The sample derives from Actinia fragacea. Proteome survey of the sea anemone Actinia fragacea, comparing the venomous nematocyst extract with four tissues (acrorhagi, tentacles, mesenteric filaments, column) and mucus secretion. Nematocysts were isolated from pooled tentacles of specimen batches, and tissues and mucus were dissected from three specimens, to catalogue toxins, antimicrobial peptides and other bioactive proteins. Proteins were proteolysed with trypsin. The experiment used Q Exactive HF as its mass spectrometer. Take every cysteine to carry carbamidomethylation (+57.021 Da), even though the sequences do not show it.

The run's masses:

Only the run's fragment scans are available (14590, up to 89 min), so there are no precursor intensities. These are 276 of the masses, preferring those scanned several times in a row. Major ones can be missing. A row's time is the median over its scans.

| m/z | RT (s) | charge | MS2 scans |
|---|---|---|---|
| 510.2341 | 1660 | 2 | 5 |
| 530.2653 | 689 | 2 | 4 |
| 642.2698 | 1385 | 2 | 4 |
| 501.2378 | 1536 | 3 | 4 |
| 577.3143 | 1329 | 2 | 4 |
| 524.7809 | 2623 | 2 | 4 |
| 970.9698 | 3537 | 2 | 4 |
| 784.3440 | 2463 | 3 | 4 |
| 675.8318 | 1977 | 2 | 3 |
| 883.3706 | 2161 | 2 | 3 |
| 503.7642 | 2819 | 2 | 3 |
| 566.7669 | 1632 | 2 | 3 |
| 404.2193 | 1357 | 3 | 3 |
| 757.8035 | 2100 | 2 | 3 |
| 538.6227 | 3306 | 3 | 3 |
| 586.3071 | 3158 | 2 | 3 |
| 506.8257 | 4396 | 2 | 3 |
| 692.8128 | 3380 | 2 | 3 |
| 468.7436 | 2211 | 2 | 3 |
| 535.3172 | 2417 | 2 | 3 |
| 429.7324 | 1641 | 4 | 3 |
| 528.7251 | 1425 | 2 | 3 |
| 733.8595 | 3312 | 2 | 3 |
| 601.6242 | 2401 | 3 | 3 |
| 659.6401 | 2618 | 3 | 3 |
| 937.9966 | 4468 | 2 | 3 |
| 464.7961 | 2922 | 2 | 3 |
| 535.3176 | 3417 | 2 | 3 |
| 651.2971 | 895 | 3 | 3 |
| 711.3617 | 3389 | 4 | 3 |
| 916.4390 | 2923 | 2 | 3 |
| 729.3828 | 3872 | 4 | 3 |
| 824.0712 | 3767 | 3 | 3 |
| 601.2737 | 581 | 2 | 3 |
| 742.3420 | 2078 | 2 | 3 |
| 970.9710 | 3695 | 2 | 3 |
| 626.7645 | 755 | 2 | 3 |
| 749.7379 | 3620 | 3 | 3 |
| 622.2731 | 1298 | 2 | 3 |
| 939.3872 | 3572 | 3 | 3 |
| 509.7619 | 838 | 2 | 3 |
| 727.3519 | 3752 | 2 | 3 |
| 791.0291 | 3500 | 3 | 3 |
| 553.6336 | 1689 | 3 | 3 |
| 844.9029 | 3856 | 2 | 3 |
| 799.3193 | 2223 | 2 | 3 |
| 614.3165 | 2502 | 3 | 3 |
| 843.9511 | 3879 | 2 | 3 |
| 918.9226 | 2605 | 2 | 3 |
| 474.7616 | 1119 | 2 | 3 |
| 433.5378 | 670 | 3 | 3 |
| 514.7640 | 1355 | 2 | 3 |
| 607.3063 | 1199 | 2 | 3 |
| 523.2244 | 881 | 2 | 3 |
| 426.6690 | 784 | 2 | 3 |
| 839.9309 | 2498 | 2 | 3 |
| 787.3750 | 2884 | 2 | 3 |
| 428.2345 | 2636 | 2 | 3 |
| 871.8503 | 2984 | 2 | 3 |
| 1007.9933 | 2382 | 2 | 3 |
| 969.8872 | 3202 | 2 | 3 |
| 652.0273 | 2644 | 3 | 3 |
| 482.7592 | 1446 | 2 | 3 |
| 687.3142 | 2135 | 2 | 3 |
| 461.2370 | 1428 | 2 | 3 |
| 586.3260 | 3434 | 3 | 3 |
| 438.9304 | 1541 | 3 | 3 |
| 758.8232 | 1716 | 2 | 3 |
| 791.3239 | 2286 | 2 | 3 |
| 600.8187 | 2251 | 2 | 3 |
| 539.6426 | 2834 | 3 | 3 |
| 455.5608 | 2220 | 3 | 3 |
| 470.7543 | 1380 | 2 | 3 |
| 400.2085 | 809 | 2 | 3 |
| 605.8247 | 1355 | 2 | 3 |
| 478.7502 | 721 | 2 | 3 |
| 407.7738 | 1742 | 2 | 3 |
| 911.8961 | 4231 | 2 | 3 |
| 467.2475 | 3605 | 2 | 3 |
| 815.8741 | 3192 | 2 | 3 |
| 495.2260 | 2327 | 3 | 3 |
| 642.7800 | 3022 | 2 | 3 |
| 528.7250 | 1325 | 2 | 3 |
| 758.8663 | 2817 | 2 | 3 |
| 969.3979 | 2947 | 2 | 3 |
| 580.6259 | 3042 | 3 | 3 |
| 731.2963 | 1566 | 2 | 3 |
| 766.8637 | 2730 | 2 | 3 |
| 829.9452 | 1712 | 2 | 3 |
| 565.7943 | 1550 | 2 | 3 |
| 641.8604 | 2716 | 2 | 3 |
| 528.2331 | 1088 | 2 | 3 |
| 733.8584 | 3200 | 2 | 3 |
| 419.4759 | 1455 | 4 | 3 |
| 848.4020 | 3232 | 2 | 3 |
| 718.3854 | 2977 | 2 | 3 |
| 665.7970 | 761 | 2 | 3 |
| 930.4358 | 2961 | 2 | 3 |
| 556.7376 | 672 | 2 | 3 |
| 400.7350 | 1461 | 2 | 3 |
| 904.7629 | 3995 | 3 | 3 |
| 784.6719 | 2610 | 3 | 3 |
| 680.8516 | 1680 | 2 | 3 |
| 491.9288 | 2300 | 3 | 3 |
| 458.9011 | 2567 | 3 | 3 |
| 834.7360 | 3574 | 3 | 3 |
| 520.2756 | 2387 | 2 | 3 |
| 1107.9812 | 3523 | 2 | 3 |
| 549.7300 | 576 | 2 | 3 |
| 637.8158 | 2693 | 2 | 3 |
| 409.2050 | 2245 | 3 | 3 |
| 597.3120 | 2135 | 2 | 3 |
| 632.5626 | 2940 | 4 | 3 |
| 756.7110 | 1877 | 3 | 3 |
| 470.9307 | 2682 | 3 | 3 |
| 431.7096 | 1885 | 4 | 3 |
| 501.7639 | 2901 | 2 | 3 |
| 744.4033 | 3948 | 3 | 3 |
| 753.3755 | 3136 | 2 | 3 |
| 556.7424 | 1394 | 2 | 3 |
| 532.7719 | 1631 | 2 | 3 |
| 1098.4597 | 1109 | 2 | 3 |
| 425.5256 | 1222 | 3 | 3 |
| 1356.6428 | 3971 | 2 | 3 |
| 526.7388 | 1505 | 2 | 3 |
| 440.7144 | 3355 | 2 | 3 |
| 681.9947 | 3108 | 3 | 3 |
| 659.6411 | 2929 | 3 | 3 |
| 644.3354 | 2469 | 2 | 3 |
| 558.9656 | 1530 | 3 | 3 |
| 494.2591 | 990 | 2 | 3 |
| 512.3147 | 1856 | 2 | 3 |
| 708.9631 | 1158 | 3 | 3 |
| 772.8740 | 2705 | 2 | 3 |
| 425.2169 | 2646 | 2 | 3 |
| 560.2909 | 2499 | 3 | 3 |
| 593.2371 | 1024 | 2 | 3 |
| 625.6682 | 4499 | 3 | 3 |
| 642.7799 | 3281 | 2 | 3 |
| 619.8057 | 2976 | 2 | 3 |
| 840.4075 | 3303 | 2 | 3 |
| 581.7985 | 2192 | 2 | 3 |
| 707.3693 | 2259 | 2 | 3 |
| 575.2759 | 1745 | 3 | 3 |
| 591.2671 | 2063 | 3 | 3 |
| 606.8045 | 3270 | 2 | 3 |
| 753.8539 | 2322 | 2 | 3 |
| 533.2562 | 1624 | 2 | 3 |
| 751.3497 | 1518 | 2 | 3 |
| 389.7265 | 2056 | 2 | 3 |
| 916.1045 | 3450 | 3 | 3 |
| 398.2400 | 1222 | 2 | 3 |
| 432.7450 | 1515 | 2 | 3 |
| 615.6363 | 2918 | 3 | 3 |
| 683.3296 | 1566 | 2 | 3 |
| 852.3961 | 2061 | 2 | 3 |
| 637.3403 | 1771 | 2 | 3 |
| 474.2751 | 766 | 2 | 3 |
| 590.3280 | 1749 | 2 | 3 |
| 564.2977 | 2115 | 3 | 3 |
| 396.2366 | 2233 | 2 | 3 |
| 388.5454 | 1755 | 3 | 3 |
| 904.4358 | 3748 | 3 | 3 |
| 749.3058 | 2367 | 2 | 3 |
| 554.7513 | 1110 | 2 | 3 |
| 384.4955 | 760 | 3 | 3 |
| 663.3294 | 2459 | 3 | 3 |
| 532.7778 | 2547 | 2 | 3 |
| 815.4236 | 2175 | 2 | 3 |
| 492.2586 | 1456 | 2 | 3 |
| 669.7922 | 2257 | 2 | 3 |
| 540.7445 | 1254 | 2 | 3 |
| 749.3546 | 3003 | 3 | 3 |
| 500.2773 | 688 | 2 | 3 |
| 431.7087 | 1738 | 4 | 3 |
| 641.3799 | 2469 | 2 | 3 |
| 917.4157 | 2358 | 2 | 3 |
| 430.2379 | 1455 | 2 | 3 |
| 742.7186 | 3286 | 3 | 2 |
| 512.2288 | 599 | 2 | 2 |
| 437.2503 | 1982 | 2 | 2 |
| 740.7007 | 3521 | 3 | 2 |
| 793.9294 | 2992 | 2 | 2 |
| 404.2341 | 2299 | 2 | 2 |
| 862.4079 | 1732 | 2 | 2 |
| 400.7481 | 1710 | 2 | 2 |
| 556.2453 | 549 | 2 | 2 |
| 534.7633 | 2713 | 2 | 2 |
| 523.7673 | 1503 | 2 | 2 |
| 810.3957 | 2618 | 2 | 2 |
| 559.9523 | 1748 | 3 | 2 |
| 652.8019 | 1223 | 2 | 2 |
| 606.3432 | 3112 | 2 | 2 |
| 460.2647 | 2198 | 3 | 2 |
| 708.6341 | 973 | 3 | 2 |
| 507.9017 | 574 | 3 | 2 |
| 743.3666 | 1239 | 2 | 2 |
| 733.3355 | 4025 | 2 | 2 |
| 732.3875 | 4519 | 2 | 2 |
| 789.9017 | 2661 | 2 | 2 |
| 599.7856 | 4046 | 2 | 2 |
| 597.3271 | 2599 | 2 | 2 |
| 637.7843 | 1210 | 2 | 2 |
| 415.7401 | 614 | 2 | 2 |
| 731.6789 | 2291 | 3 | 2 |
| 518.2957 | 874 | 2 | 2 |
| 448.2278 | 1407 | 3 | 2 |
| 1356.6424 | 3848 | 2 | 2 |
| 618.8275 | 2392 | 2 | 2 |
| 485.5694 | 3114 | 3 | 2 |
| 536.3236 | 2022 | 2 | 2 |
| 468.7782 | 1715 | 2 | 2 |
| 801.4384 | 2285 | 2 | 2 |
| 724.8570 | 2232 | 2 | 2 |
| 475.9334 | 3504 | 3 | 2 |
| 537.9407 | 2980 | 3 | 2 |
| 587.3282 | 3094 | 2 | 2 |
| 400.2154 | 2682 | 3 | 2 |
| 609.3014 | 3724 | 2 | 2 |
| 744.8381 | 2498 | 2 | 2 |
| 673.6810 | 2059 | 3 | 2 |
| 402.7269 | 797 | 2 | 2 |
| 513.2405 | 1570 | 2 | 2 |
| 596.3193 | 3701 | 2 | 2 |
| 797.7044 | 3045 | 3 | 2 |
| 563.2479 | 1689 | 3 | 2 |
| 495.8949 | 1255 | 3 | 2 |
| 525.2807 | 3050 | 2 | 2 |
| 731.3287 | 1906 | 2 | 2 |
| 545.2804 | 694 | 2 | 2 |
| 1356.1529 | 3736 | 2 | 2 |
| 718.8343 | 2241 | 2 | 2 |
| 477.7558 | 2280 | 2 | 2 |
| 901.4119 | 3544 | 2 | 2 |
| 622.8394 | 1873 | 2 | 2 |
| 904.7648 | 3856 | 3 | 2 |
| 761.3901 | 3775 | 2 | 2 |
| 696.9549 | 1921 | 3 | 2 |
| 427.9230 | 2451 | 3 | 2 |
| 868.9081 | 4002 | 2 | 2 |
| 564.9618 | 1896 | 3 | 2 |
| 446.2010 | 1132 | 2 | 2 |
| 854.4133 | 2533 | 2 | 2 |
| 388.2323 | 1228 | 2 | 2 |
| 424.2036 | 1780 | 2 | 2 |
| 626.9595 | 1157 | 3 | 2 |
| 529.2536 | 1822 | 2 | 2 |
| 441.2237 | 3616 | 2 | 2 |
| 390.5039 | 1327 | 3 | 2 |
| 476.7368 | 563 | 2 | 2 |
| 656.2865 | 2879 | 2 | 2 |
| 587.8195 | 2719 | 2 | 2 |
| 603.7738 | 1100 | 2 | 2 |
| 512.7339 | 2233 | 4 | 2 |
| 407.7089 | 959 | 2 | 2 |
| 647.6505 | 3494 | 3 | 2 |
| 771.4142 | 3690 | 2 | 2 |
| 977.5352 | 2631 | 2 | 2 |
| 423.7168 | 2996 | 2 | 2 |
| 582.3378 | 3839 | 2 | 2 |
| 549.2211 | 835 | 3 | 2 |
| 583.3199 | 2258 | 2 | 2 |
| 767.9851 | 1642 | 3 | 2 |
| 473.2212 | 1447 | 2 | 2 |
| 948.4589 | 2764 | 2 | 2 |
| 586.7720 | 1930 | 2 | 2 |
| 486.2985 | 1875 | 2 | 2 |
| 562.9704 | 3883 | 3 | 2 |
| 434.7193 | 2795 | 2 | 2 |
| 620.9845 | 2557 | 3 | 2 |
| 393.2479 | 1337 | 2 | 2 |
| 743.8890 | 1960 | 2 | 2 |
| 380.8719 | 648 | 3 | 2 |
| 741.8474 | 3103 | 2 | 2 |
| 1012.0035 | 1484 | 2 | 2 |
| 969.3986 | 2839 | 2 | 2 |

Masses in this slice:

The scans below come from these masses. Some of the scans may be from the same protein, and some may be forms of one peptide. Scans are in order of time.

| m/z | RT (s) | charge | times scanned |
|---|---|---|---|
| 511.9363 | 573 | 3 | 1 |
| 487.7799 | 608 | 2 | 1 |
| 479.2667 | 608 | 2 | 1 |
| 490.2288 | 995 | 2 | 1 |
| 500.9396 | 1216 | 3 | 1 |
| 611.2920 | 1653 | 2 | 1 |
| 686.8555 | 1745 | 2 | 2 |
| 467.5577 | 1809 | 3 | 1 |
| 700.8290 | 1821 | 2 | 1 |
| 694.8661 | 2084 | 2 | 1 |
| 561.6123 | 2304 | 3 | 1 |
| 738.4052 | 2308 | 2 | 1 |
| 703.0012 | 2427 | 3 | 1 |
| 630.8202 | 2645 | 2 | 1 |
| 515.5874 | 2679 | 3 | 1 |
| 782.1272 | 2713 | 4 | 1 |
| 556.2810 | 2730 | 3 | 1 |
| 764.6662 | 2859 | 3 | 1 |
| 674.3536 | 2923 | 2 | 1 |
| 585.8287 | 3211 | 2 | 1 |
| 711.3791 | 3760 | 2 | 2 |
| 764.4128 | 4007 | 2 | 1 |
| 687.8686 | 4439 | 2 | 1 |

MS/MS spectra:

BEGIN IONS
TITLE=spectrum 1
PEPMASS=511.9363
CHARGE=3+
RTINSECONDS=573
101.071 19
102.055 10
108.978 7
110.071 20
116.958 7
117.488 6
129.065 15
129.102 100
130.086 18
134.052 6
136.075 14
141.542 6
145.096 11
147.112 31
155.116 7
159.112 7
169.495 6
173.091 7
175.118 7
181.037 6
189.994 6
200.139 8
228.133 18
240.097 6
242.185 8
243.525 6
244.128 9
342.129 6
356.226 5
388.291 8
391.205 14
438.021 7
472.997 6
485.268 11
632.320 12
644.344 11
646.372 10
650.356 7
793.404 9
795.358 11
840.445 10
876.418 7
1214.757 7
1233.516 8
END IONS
Annotation: y1 +K 147.112, y3 +LK 388.291, y5 +EE 646.372, y6 +M(ox) 793.404, b3 +KNL 356.226, b4 +E 485.268, y1-18 129.102, y1-17 130.086, imm(Q) 101.071, imm(E) 102.055
Assignment: KNLEQQM(ox)EELKK (confidence 0.98)

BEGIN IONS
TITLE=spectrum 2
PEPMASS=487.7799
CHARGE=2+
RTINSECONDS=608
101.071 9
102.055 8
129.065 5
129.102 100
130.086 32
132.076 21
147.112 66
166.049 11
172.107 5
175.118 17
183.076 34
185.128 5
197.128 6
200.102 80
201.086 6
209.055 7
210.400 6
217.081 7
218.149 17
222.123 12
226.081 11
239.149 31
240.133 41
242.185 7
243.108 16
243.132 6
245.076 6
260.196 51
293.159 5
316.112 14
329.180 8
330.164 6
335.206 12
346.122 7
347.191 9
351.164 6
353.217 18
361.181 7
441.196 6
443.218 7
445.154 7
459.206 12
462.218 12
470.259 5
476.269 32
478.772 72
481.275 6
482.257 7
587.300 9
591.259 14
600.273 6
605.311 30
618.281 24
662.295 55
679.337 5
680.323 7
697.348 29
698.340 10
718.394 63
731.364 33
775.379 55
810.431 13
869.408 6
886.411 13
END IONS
Annotation: y1 +K 147.112, y2 +I 260.196, y4 +SE 476.269, y5 +E 605.311, y6 +L 718.394, y1-18 129.102, y1-17 130.086, y2-18 242.185, y5-18 587.300, b2-18 239.149, b2-17 240.133, b3-17 353.217, b4-18 481.275, b4-17 482.257, b6-18 697.348, b7-18 810.431, a1 101.071, precursor-18^2 478.772, internal ES 217.081, internal LE 243.132, internal LES 330.164, internal ESE 346.122, internal LESE 459.206, imm(E) 102.055
Assignment: QKLESEIK (confidence 0.99)

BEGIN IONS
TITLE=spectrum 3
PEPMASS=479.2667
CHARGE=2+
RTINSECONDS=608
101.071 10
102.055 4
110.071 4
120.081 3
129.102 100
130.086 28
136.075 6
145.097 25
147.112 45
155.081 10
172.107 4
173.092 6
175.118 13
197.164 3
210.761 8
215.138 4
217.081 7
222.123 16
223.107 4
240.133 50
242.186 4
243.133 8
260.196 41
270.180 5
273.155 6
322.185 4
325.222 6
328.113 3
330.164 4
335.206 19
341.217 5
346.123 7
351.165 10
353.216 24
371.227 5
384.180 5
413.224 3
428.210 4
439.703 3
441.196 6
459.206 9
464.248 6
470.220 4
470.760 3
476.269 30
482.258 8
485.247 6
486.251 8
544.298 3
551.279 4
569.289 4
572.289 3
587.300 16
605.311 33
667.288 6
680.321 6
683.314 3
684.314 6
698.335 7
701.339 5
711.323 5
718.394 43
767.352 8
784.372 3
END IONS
Against scan 2, this peptide measures about 17.03 Da lighter. Shared peaks include scan 2's y1, y2, y4, y5 and y6.
Annotation: y1 +K 147.112, y2 +I 260.196, y4 +SE 476.269, y5 +E 605.311, y6 +L 718.394, b2 +(pyro)-QK 240.133, b3 +L 353.216, b4 +E 482.258, b5 +S 569.289, b6 +E 698.335, y1-18 129.102, y1-17 130.086, y2-18 242.186, y3-18 371.227, y5-18 587.300, b2-18 222.123, b2-17 223.107, b3-18 335.206, b4-18 464.248, b5-18 551.279, b6-18 680.321, a3 325.222, internal LE-28 215.138, internal ES 217.081, internal LE 243.133, internal ESE-18 328.113, internal LES 330.164, internal ESE 346.123, internal LESE 459.206, imm(Q) 101.071, imm(E) 102.055
Assignment: (pyro)-QKLESEIK (confidence 0.99)

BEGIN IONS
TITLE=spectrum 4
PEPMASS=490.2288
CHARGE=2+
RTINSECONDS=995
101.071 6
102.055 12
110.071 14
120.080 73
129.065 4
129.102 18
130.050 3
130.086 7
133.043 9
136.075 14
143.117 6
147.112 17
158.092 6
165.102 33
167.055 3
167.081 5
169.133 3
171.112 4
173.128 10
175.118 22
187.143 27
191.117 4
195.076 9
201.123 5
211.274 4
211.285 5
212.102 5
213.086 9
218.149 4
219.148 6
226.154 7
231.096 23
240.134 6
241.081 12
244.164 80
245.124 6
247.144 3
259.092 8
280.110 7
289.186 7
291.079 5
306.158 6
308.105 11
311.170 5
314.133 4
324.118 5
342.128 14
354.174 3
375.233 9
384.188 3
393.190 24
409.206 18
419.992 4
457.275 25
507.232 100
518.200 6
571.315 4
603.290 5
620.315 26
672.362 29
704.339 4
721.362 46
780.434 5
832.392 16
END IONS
Annotation: y1 +R 175.118, y2 +M 306.158, y3 +S 393.190, y4 +N 507.232, y5 +I 620.315, y6 +T 721.362, b2 +EE 259.092, y1-17 158.092, y5-17 603.290, y6-17 704.339, y7-18 832.392, b2-18 241.081, b3-18 342.128, a1 102.055, a2 231.096
Assignment: EETINSMR (confidence 0.99)

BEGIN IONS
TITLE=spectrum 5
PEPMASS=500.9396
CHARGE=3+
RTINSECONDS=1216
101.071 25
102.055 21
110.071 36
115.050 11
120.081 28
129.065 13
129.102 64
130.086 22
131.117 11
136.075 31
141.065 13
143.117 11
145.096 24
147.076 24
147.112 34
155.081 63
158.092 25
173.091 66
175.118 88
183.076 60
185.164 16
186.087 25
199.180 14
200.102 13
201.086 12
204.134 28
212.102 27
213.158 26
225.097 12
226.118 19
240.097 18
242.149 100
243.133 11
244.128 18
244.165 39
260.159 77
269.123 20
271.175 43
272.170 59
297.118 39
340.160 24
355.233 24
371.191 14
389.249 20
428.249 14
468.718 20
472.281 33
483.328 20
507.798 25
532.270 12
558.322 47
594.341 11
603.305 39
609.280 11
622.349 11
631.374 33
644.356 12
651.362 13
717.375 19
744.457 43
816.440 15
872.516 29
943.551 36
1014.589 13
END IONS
Annotation: y1 +K 147.112, y3 +NK 389.249, y5 +EL 631.374, y6 +L 744.457, y7 +Q 872.516, y8 +A 943.551, y8^2 472.281, y9 +A 1014.589, y9^2 507.798, y10^2 +T 558.322, y12^2 +GA 622.349, b2 +EA 201.086, y1-18 129.102, y1-17 130.086, y7-17^2 428.249, b2-18 183.076, b3-18 240.097, b4-18 297.118, a1 102.055, a2 173.091, internal AGG 186.087, internal ATA-18 226.118, internal ATA 244.128, internal QLE 371.191, imm(Q) 101.071
Assignment: EAGGATAAQLELNKK (confidence 0.99)

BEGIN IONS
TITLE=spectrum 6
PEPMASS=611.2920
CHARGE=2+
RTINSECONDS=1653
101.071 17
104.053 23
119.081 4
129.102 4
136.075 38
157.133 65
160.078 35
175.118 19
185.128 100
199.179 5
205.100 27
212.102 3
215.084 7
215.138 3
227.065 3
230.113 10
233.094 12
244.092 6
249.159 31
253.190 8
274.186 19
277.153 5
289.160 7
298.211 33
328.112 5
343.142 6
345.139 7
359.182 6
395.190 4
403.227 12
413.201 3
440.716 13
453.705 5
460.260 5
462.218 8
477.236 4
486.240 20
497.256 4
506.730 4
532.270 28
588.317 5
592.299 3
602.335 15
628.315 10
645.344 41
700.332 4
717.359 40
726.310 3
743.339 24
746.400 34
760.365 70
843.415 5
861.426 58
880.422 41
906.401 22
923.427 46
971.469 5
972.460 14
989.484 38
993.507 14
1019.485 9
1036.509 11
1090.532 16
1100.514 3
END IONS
Annotation: y1 +R 175.118, y2 +V 274.186, y3 +E 403.227, y4 +E 532.270, y6 +TL 746.400, y7 +D 861.426, y8 +Q 989.484, y9 +T 1090.532, b2 +MT 233.094, y7-18 843.415, y8-18 971.469, y8-17 972.460, y8-18^2 486.240, b2-18 215.084, b3-18 343.142, a2 205.100, internal TQD 345.139, imm(Q) 101.071, imm(M) 104.053
Assignment: MTQDTLEEVR (confidence 0.99)

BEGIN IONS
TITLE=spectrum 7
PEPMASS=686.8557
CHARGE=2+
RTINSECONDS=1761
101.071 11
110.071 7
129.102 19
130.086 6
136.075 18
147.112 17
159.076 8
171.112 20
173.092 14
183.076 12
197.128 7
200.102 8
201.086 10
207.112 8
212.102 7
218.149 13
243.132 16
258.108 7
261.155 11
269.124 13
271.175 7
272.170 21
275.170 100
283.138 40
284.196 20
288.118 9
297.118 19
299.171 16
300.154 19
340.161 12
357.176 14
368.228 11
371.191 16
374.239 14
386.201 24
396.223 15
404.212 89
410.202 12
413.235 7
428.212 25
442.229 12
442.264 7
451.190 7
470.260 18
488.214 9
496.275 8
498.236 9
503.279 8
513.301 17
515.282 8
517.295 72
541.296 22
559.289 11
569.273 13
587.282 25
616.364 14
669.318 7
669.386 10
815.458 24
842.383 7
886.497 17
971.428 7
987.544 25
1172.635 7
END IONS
Against scan 5, this peptide measures about 128.10 Da lighter. Recurring here: scan 5's b2 and y1. Moved by the same mass: that scan's y3 to 261.155 (y2 here), y5 to 503.279 (y4 here), y6 to 616.364 (y5 here), y8 to 815.458 (y7 here), y9 to 886.497 (y8 here).
Annotation: y1 +K 147.112, y2 +N 261.155, y3 +L 374.239, y4 +E 503.279, y5 +L 616.364, y7 +AQ 815.458, y8 +A 886.497, y9 +T 987.544, b2 +EA 201.086, b3 +G 258.108, y1-18 129.102, y1-17 130.086, b2-18 183.076, b4-18 297.118, a2 173.092, imm(Q) 101.071
Assignment: EAGGATAAQLELNK (confidence 0.99)

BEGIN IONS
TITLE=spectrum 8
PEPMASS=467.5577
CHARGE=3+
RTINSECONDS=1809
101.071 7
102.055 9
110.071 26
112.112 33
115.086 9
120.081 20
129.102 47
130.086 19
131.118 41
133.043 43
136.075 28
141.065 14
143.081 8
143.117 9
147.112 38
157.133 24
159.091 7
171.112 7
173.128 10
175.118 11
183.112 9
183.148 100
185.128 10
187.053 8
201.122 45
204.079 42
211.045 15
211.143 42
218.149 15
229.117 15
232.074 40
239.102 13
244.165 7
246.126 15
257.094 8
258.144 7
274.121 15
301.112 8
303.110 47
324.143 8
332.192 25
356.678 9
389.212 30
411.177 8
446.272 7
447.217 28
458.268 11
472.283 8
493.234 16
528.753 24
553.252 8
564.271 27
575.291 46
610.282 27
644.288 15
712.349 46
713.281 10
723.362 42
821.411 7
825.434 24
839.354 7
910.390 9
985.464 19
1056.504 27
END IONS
Annotation: y1 +K 147.112, y2 +A 218.149, y3 +N 332.192, y4 +G 389.212, y5 +W 575.291, y6 +H 712.349, y6^2 356.678, y7 +L 825.434, y8 +C 985.464, y8^2 493.234, y9 +A 1056.504, y9^2 528.753, y10^2 +A 564.271, y11^2 +C 644.288, b2 +IC 274.121, y1-18 129.102, y1-17 130.086, y2-17 201.122, a2 246.126, internal CAA 303.110, internal CLH 411.177, imm(H) 110.071, imm(C(cam)) 133.043, imm(W) 159.091
Assignment: ICAACLHWGNAK (confidence 0.99)

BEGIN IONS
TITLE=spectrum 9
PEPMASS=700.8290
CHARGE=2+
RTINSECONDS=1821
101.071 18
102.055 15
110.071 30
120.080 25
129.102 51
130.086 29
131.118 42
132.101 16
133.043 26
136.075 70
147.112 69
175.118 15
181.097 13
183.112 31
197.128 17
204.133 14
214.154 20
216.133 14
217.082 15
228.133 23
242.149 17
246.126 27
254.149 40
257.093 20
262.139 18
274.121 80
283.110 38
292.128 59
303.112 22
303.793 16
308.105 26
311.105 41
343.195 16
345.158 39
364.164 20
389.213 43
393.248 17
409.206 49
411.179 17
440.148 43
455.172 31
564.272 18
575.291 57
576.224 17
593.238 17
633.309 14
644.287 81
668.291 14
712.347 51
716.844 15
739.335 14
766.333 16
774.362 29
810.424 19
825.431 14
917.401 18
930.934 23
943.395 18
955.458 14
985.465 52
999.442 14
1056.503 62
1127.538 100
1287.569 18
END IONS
The same neutral mass as scan 8, in a different charge state and at about the same time. The peaks in common include scan 8's y4, y5, y6, y7, y8, y9, y10^2 and y11^2.
Annotation: y1 +K 147.112, y4 +GNA 389.213, y5 +W 575.291, y6 +H 712.347, y7 +L 825.431, y8 +C 985.465, y9 +A 1056.503, y10 +A 1127.538, y10^2 564.272, y11 +C 1287.569, y11^2 644.287, b2 +IC 274.121, b3 +A 345.158, b5 +AC 576.224, y1-18 129.102, y1-17 130.086, a2 246.126, internal CAA 303.112, internal CLH 411.179, imm(H) 110.071, imm(C(cam)) 133.043
Assignment: ICAACLHWGNAK (confidence 0.99)

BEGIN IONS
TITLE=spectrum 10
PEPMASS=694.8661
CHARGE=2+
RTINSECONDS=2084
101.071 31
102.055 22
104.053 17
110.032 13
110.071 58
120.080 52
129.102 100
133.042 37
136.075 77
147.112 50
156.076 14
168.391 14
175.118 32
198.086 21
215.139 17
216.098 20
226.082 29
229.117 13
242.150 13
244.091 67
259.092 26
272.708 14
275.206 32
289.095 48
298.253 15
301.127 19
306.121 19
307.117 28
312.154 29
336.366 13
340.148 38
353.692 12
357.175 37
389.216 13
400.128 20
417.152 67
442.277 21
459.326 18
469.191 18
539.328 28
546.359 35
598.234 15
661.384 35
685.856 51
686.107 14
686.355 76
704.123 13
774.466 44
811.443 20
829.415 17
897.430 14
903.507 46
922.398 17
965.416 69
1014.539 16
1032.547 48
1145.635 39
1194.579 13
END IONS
Annotation: y1 +K 147.112, y2 +K 275.206, y4 +AL 459.326, y5 +S 546.359, y6 +D 661.384, y7 +L 774.466, y8 +E 903.507, y9 +E 1032.547, y10 +I 1145.635, b2 +QD 244.091, b3 +I 357.175, y1-18 129.102, y9-18 1014.539, b2-18 226.082, b3-17 340.148, b4-17 469.191, b5-17 598.234, a1 101.071, a2 216.098, precursor-18^2 685.856, precursor-17^2 686.355, internal DI 229.117, internal EE 259.092, imm(E) 102.055
Assignment: QDIEELDSALKK (confidence 0.99)

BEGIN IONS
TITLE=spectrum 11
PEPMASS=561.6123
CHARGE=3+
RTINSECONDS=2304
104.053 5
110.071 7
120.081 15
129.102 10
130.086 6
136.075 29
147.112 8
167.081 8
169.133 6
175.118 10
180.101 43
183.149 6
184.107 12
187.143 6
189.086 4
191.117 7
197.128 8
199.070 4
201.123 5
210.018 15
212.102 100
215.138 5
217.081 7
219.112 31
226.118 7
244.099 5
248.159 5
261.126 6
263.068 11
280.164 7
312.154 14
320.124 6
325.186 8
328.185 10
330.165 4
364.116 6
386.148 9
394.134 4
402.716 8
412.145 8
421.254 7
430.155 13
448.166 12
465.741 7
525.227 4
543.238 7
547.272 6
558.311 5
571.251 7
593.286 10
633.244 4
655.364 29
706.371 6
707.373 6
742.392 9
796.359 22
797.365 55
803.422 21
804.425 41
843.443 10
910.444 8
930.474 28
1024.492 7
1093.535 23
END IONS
Annotation: y1 +R 175.118, y3 +FV 421.254, y4 +H 558.311, y5 +P 655.364, y5^2 328.185, y6 +S 742.392, y7 +T 843.443, y8 +S 930.474, y8^2 465.741, y9 +Y 1093.535, y9^2 547.272, b2 +LM(ox) 261.126, b2-64 197.128, b3-64 312.154, internal DTL 330.165, internal M(ox)DT 364.116, imm(M) 104.053, imm(H) 110.071, imm(F) 120.081, imm(Y) 136.075
Assignment: LM(ox)DTLYSTSPHFVR (confidence 0.99)

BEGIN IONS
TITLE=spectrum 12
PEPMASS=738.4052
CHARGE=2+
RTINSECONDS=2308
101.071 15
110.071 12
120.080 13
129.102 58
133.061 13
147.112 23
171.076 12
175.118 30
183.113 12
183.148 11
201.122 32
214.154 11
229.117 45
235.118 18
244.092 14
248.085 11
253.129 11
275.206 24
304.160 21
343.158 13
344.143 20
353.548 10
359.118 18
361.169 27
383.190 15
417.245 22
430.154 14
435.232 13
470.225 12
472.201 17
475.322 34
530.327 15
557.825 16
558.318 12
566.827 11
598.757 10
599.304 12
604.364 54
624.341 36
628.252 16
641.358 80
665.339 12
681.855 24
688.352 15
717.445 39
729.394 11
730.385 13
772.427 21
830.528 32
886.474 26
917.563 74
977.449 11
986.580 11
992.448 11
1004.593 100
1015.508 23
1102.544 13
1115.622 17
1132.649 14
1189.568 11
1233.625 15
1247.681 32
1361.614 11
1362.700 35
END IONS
Annotation: y1 +K 147.112, y2 +K 275.206, y4 +SL 475.322, y5 +E 604.364, y6 +I 717.445, y7 +L 830.528, y8 +S 917.563, y9 +S 1004.593, y10 +Q 1132.649, y10^2 566.827, y11 +D 1247.681, y11^2 624.341, y12 +D 1362.700, y12^2 681.855, b2 +ID 229.117, b3 +D 344.143, b4 +Q 472.201, b12^2 665.339, y1-18 129.102, y9-18 986.580, y10-17 1115.622, y10-18^2 557.825, y10-17^2 558.318, b6-18 628.252, a2 201.122, precursor-18^2 729.394, internal DQ 244.092, internal DDQ 359.118, imm(Q) 101.071
Assignment: IDDQSSLIESLKK (confidence 0.90)

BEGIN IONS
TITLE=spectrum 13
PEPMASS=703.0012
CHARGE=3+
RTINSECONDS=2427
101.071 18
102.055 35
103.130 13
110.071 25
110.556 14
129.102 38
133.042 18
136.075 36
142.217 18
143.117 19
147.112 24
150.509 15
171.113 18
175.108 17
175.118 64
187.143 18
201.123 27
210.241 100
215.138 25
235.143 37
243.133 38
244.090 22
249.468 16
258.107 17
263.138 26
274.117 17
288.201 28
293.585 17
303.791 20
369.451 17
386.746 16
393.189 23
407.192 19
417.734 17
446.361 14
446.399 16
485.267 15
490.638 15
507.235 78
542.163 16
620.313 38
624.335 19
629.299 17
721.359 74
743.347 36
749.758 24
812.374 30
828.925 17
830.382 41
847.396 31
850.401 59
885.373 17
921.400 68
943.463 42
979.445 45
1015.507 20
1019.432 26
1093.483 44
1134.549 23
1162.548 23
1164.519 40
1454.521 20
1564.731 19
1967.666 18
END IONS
Against scan 4, this peptide measures about 1127.54 Da heavier. Recurring here: scan 4's y1, y3, y4, y5 and y6.
Annotation: y1 +R 175.118, y3 +SM 393.189, y4 +N 507.235, y5 +I 620.313, y6 +T 721.359, y7 +E 850.401, y8 +E 979.445, y9 +N 1093.483, y10 +A 1164.519, b6 743.347, b7 +S 830.382, b8 +L 943.463, b11^2 +ANE 629.299, b7-18 812.374, imm(Q) 101.071, imm(E) 102.055
Assignment: KDLEEQSLANEETINSMR (confidence 0.99)

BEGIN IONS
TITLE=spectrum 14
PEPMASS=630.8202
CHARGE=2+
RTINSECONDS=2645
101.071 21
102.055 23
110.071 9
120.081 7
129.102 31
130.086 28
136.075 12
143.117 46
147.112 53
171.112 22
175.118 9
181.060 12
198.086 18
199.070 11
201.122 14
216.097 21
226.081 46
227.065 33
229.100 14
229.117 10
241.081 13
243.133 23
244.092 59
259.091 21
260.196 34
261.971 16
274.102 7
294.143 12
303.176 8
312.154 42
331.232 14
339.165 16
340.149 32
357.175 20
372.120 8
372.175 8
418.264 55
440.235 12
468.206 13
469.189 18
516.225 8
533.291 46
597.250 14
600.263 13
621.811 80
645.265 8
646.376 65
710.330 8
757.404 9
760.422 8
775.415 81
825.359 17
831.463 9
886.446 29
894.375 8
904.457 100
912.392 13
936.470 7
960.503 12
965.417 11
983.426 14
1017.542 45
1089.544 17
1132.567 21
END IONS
Against scan 10, this peptide measures about 128.09 Da lighter. Recurring here: that scan's b2, b3 and y1. Shifted by that mass: that scan's y4 to 331.232 (y3 here), y5 to 418.264 (y4 here), y6 to 533.291 (y5 here), y7 to 646.376 (y6 here), y8 to 775.415 (y7 here).
Annotation: y1 +K 147.112, y2 +L 260.196, y3 +A 331.232, y4 +S 418.264, y5 +D 533.291, y6 +L 646.376, y7 +E 775.415, y8 +E 904.457, y9 +I 1017.542, y10 +D 1132.567, b2 +QD 244.092, b3 +I 357.175, y1-18 129.102, y1-17 130.086, y7-18 757.404, y8-18 886.446, b2-18 226.081, b2-17 227.065, b3-18 339.165, b3-17 340.149, b4-18 468.206, b4-17 469.189, b5-18 597.250, b6-18 710.330, b7-18 825.359, b8-18 912.392, b9-18 983.426, a1 101.071, a2 216.097, precursor-18^2 621.811, internal DI-28 201.122, internal DI 229.117, internal EE-18 241.081, internal IE 243.133, internal EE 259.091, internal DSA 274.102, internal IEE 372.175, imm(E) 102.055
Assignment: QDIEELDSALK (confidence 0.99)

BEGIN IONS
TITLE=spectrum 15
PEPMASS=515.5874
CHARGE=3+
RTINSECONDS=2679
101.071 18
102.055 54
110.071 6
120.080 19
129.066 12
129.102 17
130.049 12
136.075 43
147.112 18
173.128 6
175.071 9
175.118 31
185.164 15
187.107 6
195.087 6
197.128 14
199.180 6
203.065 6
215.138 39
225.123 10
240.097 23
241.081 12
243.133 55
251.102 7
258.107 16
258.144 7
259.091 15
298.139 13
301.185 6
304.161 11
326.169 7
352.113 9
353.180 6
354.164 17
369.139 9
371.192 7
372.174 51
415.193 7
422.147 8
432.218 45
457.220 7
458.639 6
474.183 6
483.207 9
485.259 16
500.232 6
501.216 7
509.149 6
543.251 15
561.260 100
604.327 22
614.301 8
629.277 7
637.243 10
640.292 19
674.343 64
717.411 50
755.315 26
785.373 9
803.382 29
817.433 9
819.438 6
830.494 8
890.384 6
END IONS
Annotation: y1 +R 175.118, y2 +E 304.161, y3 +Q 432.218, y4 +E 561.260, y5 +L 674.343, y6 +E 803.382, b2 +IE 243.133, b3 +E 372.174, b4 +L 485.259, b5 +E 614.301, y3-17 415.193, y4-18 543.251, y6-18 785.373, y7-18^2 457.220, b2-18 225.123, b3-18 354.164, a2 215.138, internal EQ-18 240.097, internal EE-18 241.081, internal EQ 258.107, internal EE 259.091, internal LEQ-18 353.180, internal LEQ 371.192, internal ELEQ 500.232, internal EELE 501.216, imm(Q) 101.071, imm(E) 102.055
Assignment: IEELEQELEQER (confidence 0.99)

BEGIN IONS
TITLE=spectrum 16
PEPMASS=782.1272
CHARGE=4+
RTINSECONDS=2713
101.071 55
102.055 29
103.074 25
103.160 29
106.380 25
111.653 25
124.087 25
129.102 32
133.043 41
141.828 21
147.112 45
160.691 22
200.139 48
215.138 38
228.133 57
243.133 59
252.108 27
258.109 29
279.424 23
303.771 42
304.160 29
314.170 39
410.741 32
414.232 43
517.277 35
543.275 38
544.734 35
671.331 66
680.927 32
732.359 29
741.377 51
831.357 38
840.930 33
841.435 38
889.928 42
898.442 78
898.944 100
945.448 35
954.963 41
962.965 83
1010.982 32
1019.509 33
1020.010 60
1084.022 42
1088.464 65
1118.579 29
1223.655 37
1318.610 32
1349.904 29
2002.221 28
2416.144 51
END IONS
Annotation: y1 +K 147.112, y10 1223.655, y14^2 840.930, y15^2 +D 898.442, y16^2 +E 962.965, y17^2 +L 1019.509, y18^2 +E 1084.022, b4 414.232, b5 +E 543.275, b6 +Q 671.331, b7 +C 831.357, b9 +QE 1088.464, b9^2 544.734, y1-18 129.102, y12-17^2 732.359, y15-17^2 889.928, y17-17^2 1010.982, imm(Q) 101.071, imm(E) 102.055, imm(C(cam)) 133.043, y14^2+i 841.435, y15^2+i 898.944, y17^2+i 1020.010
Assignment: KGVEEQCQELEDSLQEEQNKVNHLNK (confidence 0.90)

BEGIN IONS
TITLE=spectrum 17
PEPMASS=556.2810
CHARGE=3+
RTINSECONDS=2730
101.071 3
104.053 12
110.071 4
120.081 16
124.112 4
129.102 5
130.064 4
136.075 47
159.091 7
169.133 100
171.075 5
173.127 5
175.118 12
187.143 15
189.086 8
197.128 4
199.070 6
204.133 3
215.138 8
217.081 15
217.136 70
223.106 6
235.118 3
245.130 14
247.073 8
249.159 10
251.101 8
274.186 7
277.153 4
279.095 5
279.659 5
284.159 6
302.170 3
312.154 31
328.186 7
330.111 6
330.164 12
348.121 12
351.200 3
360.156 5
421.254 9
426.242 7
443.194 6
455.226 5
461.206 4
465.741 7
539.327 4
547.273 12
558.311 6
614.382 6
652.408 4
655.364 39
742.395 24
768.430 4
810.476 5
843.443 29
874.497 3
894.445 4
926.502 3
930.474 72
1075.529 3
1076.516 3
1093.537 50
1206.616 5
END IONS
Against scan 11, this peptide measures about 15.99 Da lighter. The peaks in common include scan 11's y5, y5^2, y6, y7, y8, y8^2, y9 and y9^2. Shifted by that mass: scan 11's b2 to 245.130.
Annotation: y1 +R 175.118, y2 +V 274.186, y3 +F 421.254, y4 +H 558.311, y4^2 279.659, y5 +P 655.364, y5^2 328.186, y6 +S 742.395, y7 +T 843.443, y8 +S 930.474, y8^2 465.741, y9 +Y 1093.537, y9^2 547.273, y10 +L 1206.616, b2 +LM 245.130, b3 +D 360.156, b4 +T 461.206, y9-18 1075.529, y9-17 1076.516, b4-18 443.194, a2 217.136, internal ST-18 171.075, internal TL-28 187.143, internal ST 189.086, internal TL-18 197.128, internal DT-18 199.070, internal TL 215.138, internal DT 217.081, internal YS-28 223.106, internal PH 235.118, internal MD 247.073, internal LY-28 249.159, internal YS 251.101, internal LY 277.153, internal DTL-18 312.154, internal MDT-18 330.111, internal DTL 330.164, internal MDT 348.121, imm(M) 104.053, imm(H) 110.071, imm(F) 120.081, imm(Y) 136.075
Assignment: LMDTLYSTSPHFVR (confidence 0.99)

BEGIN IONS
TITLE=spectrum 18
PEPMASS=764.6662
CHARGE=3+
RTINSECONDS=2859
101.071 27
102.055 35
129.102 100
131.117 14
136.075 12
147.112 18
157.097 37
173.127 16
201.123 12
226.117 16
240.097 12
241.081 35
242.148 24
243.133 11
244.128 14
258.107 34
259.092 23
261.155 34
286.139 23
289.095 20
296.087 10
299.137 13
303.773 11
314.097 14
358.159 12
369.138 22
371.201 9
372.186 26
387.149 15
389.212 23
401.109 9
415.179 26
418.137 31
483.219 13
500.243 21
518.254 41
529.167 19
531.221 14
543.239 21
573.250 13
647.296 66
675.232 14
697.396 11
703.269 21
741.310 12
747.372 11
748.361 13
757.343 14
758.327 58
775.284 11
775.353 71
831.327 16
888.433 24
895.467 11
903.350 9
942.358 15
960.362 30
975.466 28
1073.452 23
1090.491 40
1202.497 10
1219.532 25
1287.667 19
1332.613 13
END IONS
Annotation: y1 +K 147.112, y2 +N 261.155, y3 +Q 389.212, y4 +E 518.254, y5 +E 647.296, y6 +Q 775.353, y7 +L 888.433, y8 +S 975.466, y9 +D 1090.491, y10 +E 1219.532, y11 +L 1332.613, b2 +GV 157.097, b3 +E 286.139, b4 +E 415.179, b5 +Q 543.239, b6 +C 703.269, b7 +Q 831.327, b8 +E 960.362, b9 +L 1073.452, b10 +E 1202.497, y2-17 244.128, y3-18 371.201, y3-17 372.186, y4-18 500.243, y6-18 757.343, y6-17 758.327, b8-18 942.358, a2 129.102, internal SL-28 173.127, internal SL 201.123, internal EQ-18 240.097, internal EE-18 241.081, internal LQ 242.148, internal EL 243.133, internal EQ 258.107, internal EE 259.092, internal QC 289.095, internal VEE 358.159, internal EEQ-18 369.138, internal EEQ 387.149, internal EQC 418.137, internal CQEL 531.221, imm(Q) 101.071, imm(E) 102.055
Assignment: GVEEQCQELEDSLQEEQNK (confidence 0.99)

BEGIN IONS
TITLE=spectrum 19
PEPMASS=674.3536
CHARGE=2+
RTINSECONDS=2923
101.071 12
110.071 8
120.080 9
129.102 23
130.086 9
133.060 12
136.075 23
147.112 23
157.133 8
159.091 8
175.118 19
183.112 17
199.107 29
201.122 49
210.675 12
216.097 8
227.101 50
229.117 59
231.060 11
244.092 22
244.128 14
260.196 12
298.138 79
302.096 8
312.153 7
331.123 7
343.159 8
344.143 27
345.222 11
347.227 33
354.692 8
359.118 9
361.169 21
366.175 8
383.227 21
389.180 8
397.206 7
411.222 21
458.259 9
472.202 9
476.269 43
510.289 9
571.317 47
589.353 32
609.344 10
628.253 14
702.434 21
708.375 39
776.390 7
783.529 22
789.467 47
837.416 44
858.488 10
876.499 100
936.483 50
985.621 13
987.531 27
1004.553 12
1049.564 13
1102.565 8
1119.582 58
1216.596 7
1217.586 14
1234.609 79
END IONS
Against scan 12, the neutral mass is about 128.10 Da lighter. The peaks in common include scan 12's b2, b3, b4 and y1. Shifted by that mass: scan 12's y4 to 347.227 (y3 here), y5 to 476.269 (y4 here), y6 to 589.353 (y5 here), y7 to 702.434 (y6 here), y8 to 789.467 (y7 here).
Annotation: y1 +K 147.112, y2 +L 260.196, y3 +S 347.227, y4 +E 476.269, y5 +I 589.353, y6 +L 702.434, y7 +S 789.467, y8 +S 876.499, y9 +Q 1004.553, y10 +D 1119.582, y11 +D 1234.609, b2 +ID 229.117, b3 +D 344.143, b4 +Q 472.202, y1-18 129.102, y1-17 130.086, y4-18 458.259, y8-18 858.488, y9-17 987.531, y10-17 1102.565, y11-18 1216.596, y11-17 1217.586, b6-18 628.253, a2 201.122, internal QS 216.097, internal DD 231.060, internal DQ 244.092, internal DQS 331.123, internal DDQ 359.118, imm(Q) 101.071
Assignment: IDDQSSLIESLK (confidence 0.99)

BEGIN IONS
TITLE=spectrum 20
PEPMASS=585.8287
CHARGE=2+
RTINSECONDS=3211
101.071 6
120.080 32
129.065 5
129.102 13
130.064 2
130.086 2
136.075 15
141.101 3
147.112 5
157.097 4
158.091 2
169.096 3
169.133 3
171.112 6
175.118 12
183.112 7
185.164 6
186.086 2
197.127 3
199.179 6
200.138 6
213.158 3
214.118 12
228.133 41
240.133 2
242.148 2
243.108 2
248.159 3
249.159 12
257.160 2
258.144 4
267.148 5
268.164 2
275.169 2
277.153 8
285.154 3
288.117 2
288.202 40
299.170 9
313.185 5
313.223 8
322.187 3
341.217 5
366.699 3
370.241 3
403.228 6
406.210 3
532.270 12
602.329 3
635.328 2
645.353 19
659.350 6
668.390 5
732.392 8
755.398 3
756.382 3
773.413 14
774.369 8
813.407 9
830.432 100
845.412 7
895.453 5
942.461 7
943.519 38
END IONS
Annotation: y1 +R 175.118, y2 +L 288.202, y3 +D 403.228, y4 +E 532.270, y5 +L 645.353, y6 +Q 773.413, y7 +G 830.432, y8 +L 943.519, b2 +AG 129.065, b3 +V 228.133, b4 +L 341.217, y1-17 158.091, y6-18 755.398, y6-17 756.382, y7-17 813.407, a2 101.071, a3 200.138, a4 313.223, internal GV-28 129.102, internal GV 157.097, internal LG 171.112, internal VL-28 185.164, internal GQ 186.086, internal VL 213.158, internal QL 242.148, internal LGQ 299.170
Assignment: AGVLGQLEDLR (confidence 0.99)

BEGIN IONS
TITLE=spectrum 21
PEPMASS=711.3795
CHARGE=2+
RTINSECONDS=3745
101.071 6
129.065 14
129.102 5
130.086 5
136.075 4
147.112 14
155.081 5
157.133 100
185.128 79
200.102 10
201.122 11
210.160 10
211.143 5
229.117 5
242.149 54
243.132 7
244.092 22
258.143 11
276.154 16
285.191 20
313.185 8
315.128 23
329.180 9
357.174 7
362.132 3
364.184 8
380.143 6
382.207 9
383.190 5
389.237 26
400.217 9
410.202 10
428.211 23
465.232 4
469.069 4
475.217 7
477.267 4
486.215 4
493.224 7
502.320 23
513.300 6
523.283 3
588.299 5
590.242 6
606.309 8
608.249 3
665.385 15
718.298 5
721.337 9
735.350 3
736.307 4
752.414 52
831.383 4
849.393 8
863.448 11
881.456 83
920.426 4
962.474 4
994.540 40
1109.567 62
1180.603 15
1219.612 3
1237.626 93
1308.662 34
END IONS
Annotation: y1 +K 147.112, y2 +E 276.154, y3 +L 389.237, y4 +L 502.320, y5 +Y 665.385, y6 +S 752.414, y7 +E 881.456, y8 +I 994.540, y9 +D 1109.567, y10 +A 1180.603, y11 +G 1237.626, y12 +A 1308.662, b2 +LA 185.128, b3 +G 242.149, b4 +A 313.185, b5 +D 428.211, b9 920.426, y1-18 129.102, y1-17 130.086, y2-18 258.143, y7-18 863.448, y11-18 1219.612, b5-18 410.202, b6-18 523.283, a2 157.133, a4 285.191, a5 400.217, internal AG-28 101.071, internal AG 129.065, internal AGA 200.102, internal DI-28 201.122, internal DI 229.117, internal IE 243.132, internal GAD 244.092, internal AGAD 315.128, internal GADI 357.174, internal ESY-18 362.132, internal SYL 364.184, internal ESY 380.143, internal SYLL 477.267, internal IESY 493.224, imm(Y) 136.075
Assignment: LAGADIESYLLEK (confidence 0.99)

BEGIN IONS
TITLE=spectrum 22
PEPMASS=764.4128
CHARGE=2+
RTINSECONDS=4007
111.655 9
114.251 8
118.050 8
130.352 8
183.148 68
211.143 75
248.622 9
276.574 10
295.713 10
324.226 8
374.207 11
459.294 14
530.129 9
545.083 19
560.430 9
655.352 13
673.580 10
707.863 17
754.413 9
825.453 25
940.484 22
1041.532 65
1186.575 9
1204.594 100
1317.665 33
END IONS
Annotation: y5 655.352, y6 +V 754.413, y7 +A 825.453, y8 +D 940.484, y9 +T 1041.532, y10 +Y 1204.594, y11 +I 1317.665, y12^2 +P 707.863, b2 +LP 211.143, b3 +I 324.226, y10-18 1186.575, a2 183.148, internal PIY 374.207
Assignment: LPIYTDAVVFAYR (confidence 0.99)

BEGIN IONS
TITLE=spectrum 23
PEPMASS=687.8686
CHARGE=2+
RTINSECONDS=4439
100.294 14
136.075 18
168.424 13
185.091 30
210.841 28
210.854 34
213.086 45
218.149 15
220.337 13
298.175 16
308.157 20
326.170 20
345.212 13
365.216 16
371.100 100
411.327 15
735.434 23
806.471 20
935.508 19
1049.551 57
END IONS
Annotation: y2 +AK 218.149, y3 +F 365.216, y7 735.434, y8 +A 806.471, y9 +E 935.508, y10 +N 1049.551, b2 +DP 213.086, b3 +I 326.170, b3-18 308.157, a2 185.091, a3 298.175
Assignment: DPINEAVASIFAK (confidence 0.99)

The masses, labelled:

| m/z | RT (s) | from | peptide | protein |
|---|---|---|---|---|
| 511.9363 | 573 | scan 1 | KNLEQQM(ox)EELKK | Myosin heavy chain, striated muscle-like isoform X1 (A0A6P8IE54) |
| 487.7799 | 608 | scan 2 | QKLESEIK | Myosin heavy chain, striated muscle-like isoform X1 (A0A6P8IE54) |
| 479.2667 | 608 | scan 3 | (pyro)-QKLESEIK | Myosin heavy chain, striated muscle-like isoform X1 (A0A6P8IE54) |
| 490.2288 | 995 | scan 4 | EETINSMR | Myosin heavy chain, striated muscle-like isoform X1 (A0A6P8IE54) |
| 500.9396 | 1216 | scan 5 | EAGGATAAQLELNKK | Myosin heavy chain, striated muscle-like isoform X1 (A0A6P8IE54) |
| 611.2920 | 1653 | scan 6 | MTQDTLEEVR | Myosin heavy chain, striated muscle-like isoform X1 (A0A6P8IE54) |
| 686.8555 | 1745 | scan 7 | EAGGATAAQLELNK | Myosin heavy chain, striated muscle-like isoform X1 (A0A6P8IE54) |
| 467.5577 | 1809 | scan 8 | ICAACLHWGNAK | Myosin heavy chain, striated muscle-like isoform X1 (A0A6P8IE54) |
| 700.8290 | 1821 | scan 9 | ICAACLHWGNAK | Myosin heavy chain, striated muscle-like isoform X1 (A0A6P8IE54) |
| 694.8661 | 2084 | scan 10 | QDIEELDSALKK | Myosin heavy chain, striated muscle-like isoform X1 (A0A6P8IE54) |
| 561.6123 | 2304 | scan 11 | LM(ox)DTLYSTSPHFVR | Myosin heavy chain, striated muscle-like isoform X1 (A0A6P8IE54) |
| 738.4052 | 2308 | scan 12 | IDDQSSLIESLKK | Myosin heavy chain, striated muscle-like isoform X1 (A0A6P8IE54) |
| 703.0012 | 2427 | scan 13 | KDLEEQSLANEETINSMR | Myosin heavy chain, striated muscle-like isoform X1 (A0A6P8IE54) |
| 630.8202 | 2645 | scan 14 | QDIEELDSALK | Myosin heavy chain, striated muscle-like isoform X1 (A0A6P8IE54) |
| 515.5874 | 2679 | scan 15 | IEELEQELEQER | Myosin heavy chain, striated muscle-like isoform X1 (A0A6P8IE54) |
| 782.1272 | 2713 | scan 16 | KGVEEQCQELEDSLQEEQNKVNHLNK | Myosin heavy chain, striated muscle-like isoform X1 (A0A6P8IE54) |
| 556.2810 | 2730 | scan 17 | LMDTLYSTSPHFVR | Myosin heavy chain, striated muscle-like isoform X1 (A0A6P8IE54) |
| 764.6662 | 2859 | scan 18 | GVEEQCQELEDSLQEEQNK | Myosin heavy chain, striated muscle-like isoform X1 (A0A6P8IE54) |
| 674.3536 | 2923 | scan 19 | IDDQSSLIESLK | Myosin heavy chain, striated muscle-like isoform X1 (A0A6P8IE54) |
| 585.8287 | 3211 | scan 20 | AGVLGQLEDLR | Myosin heavy chain, striated muscle-like isoform X1 (A0A6P8IE54) |
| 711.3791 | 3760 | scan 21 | LAGADIESYLLEK | Myosin heavy chain, striated muscle-like isoform X1 (A0A6P8IE54) |
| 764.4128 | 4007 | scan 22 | LPIYTDAVVFAYR | Myosin heavy chain, striated muscle-like isoform X1 (A0A6P8IE54) |
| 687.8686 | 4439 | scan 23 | DPINEAVASIFAK | Myosin heavy chain, striated muscle-like isoform X1 (A0A6P8IE54) |

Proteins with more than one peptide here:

- Scans 1, 2, 3, 4, 5, 6, 7, 8, 9, 10, 11, 12, 13, 14, 15, 16, 17, 18, 19, 20, 21, 22 and 23: 20 peptides of Myosin heavy chain, striated muscle-like isoform X1 (LOC116299520, A0A6P8IE54, Actinia tenebrosa). These scans cover residues 126-138, 254-266, 349-360, 598-610, 649-662, 757-767, 931-938, 942-953, 987-1012, 1051-1060, 1084-1096, 1105-1116, 1142-1156, 1166-1183 and 1296-1307 of its 1948 residues.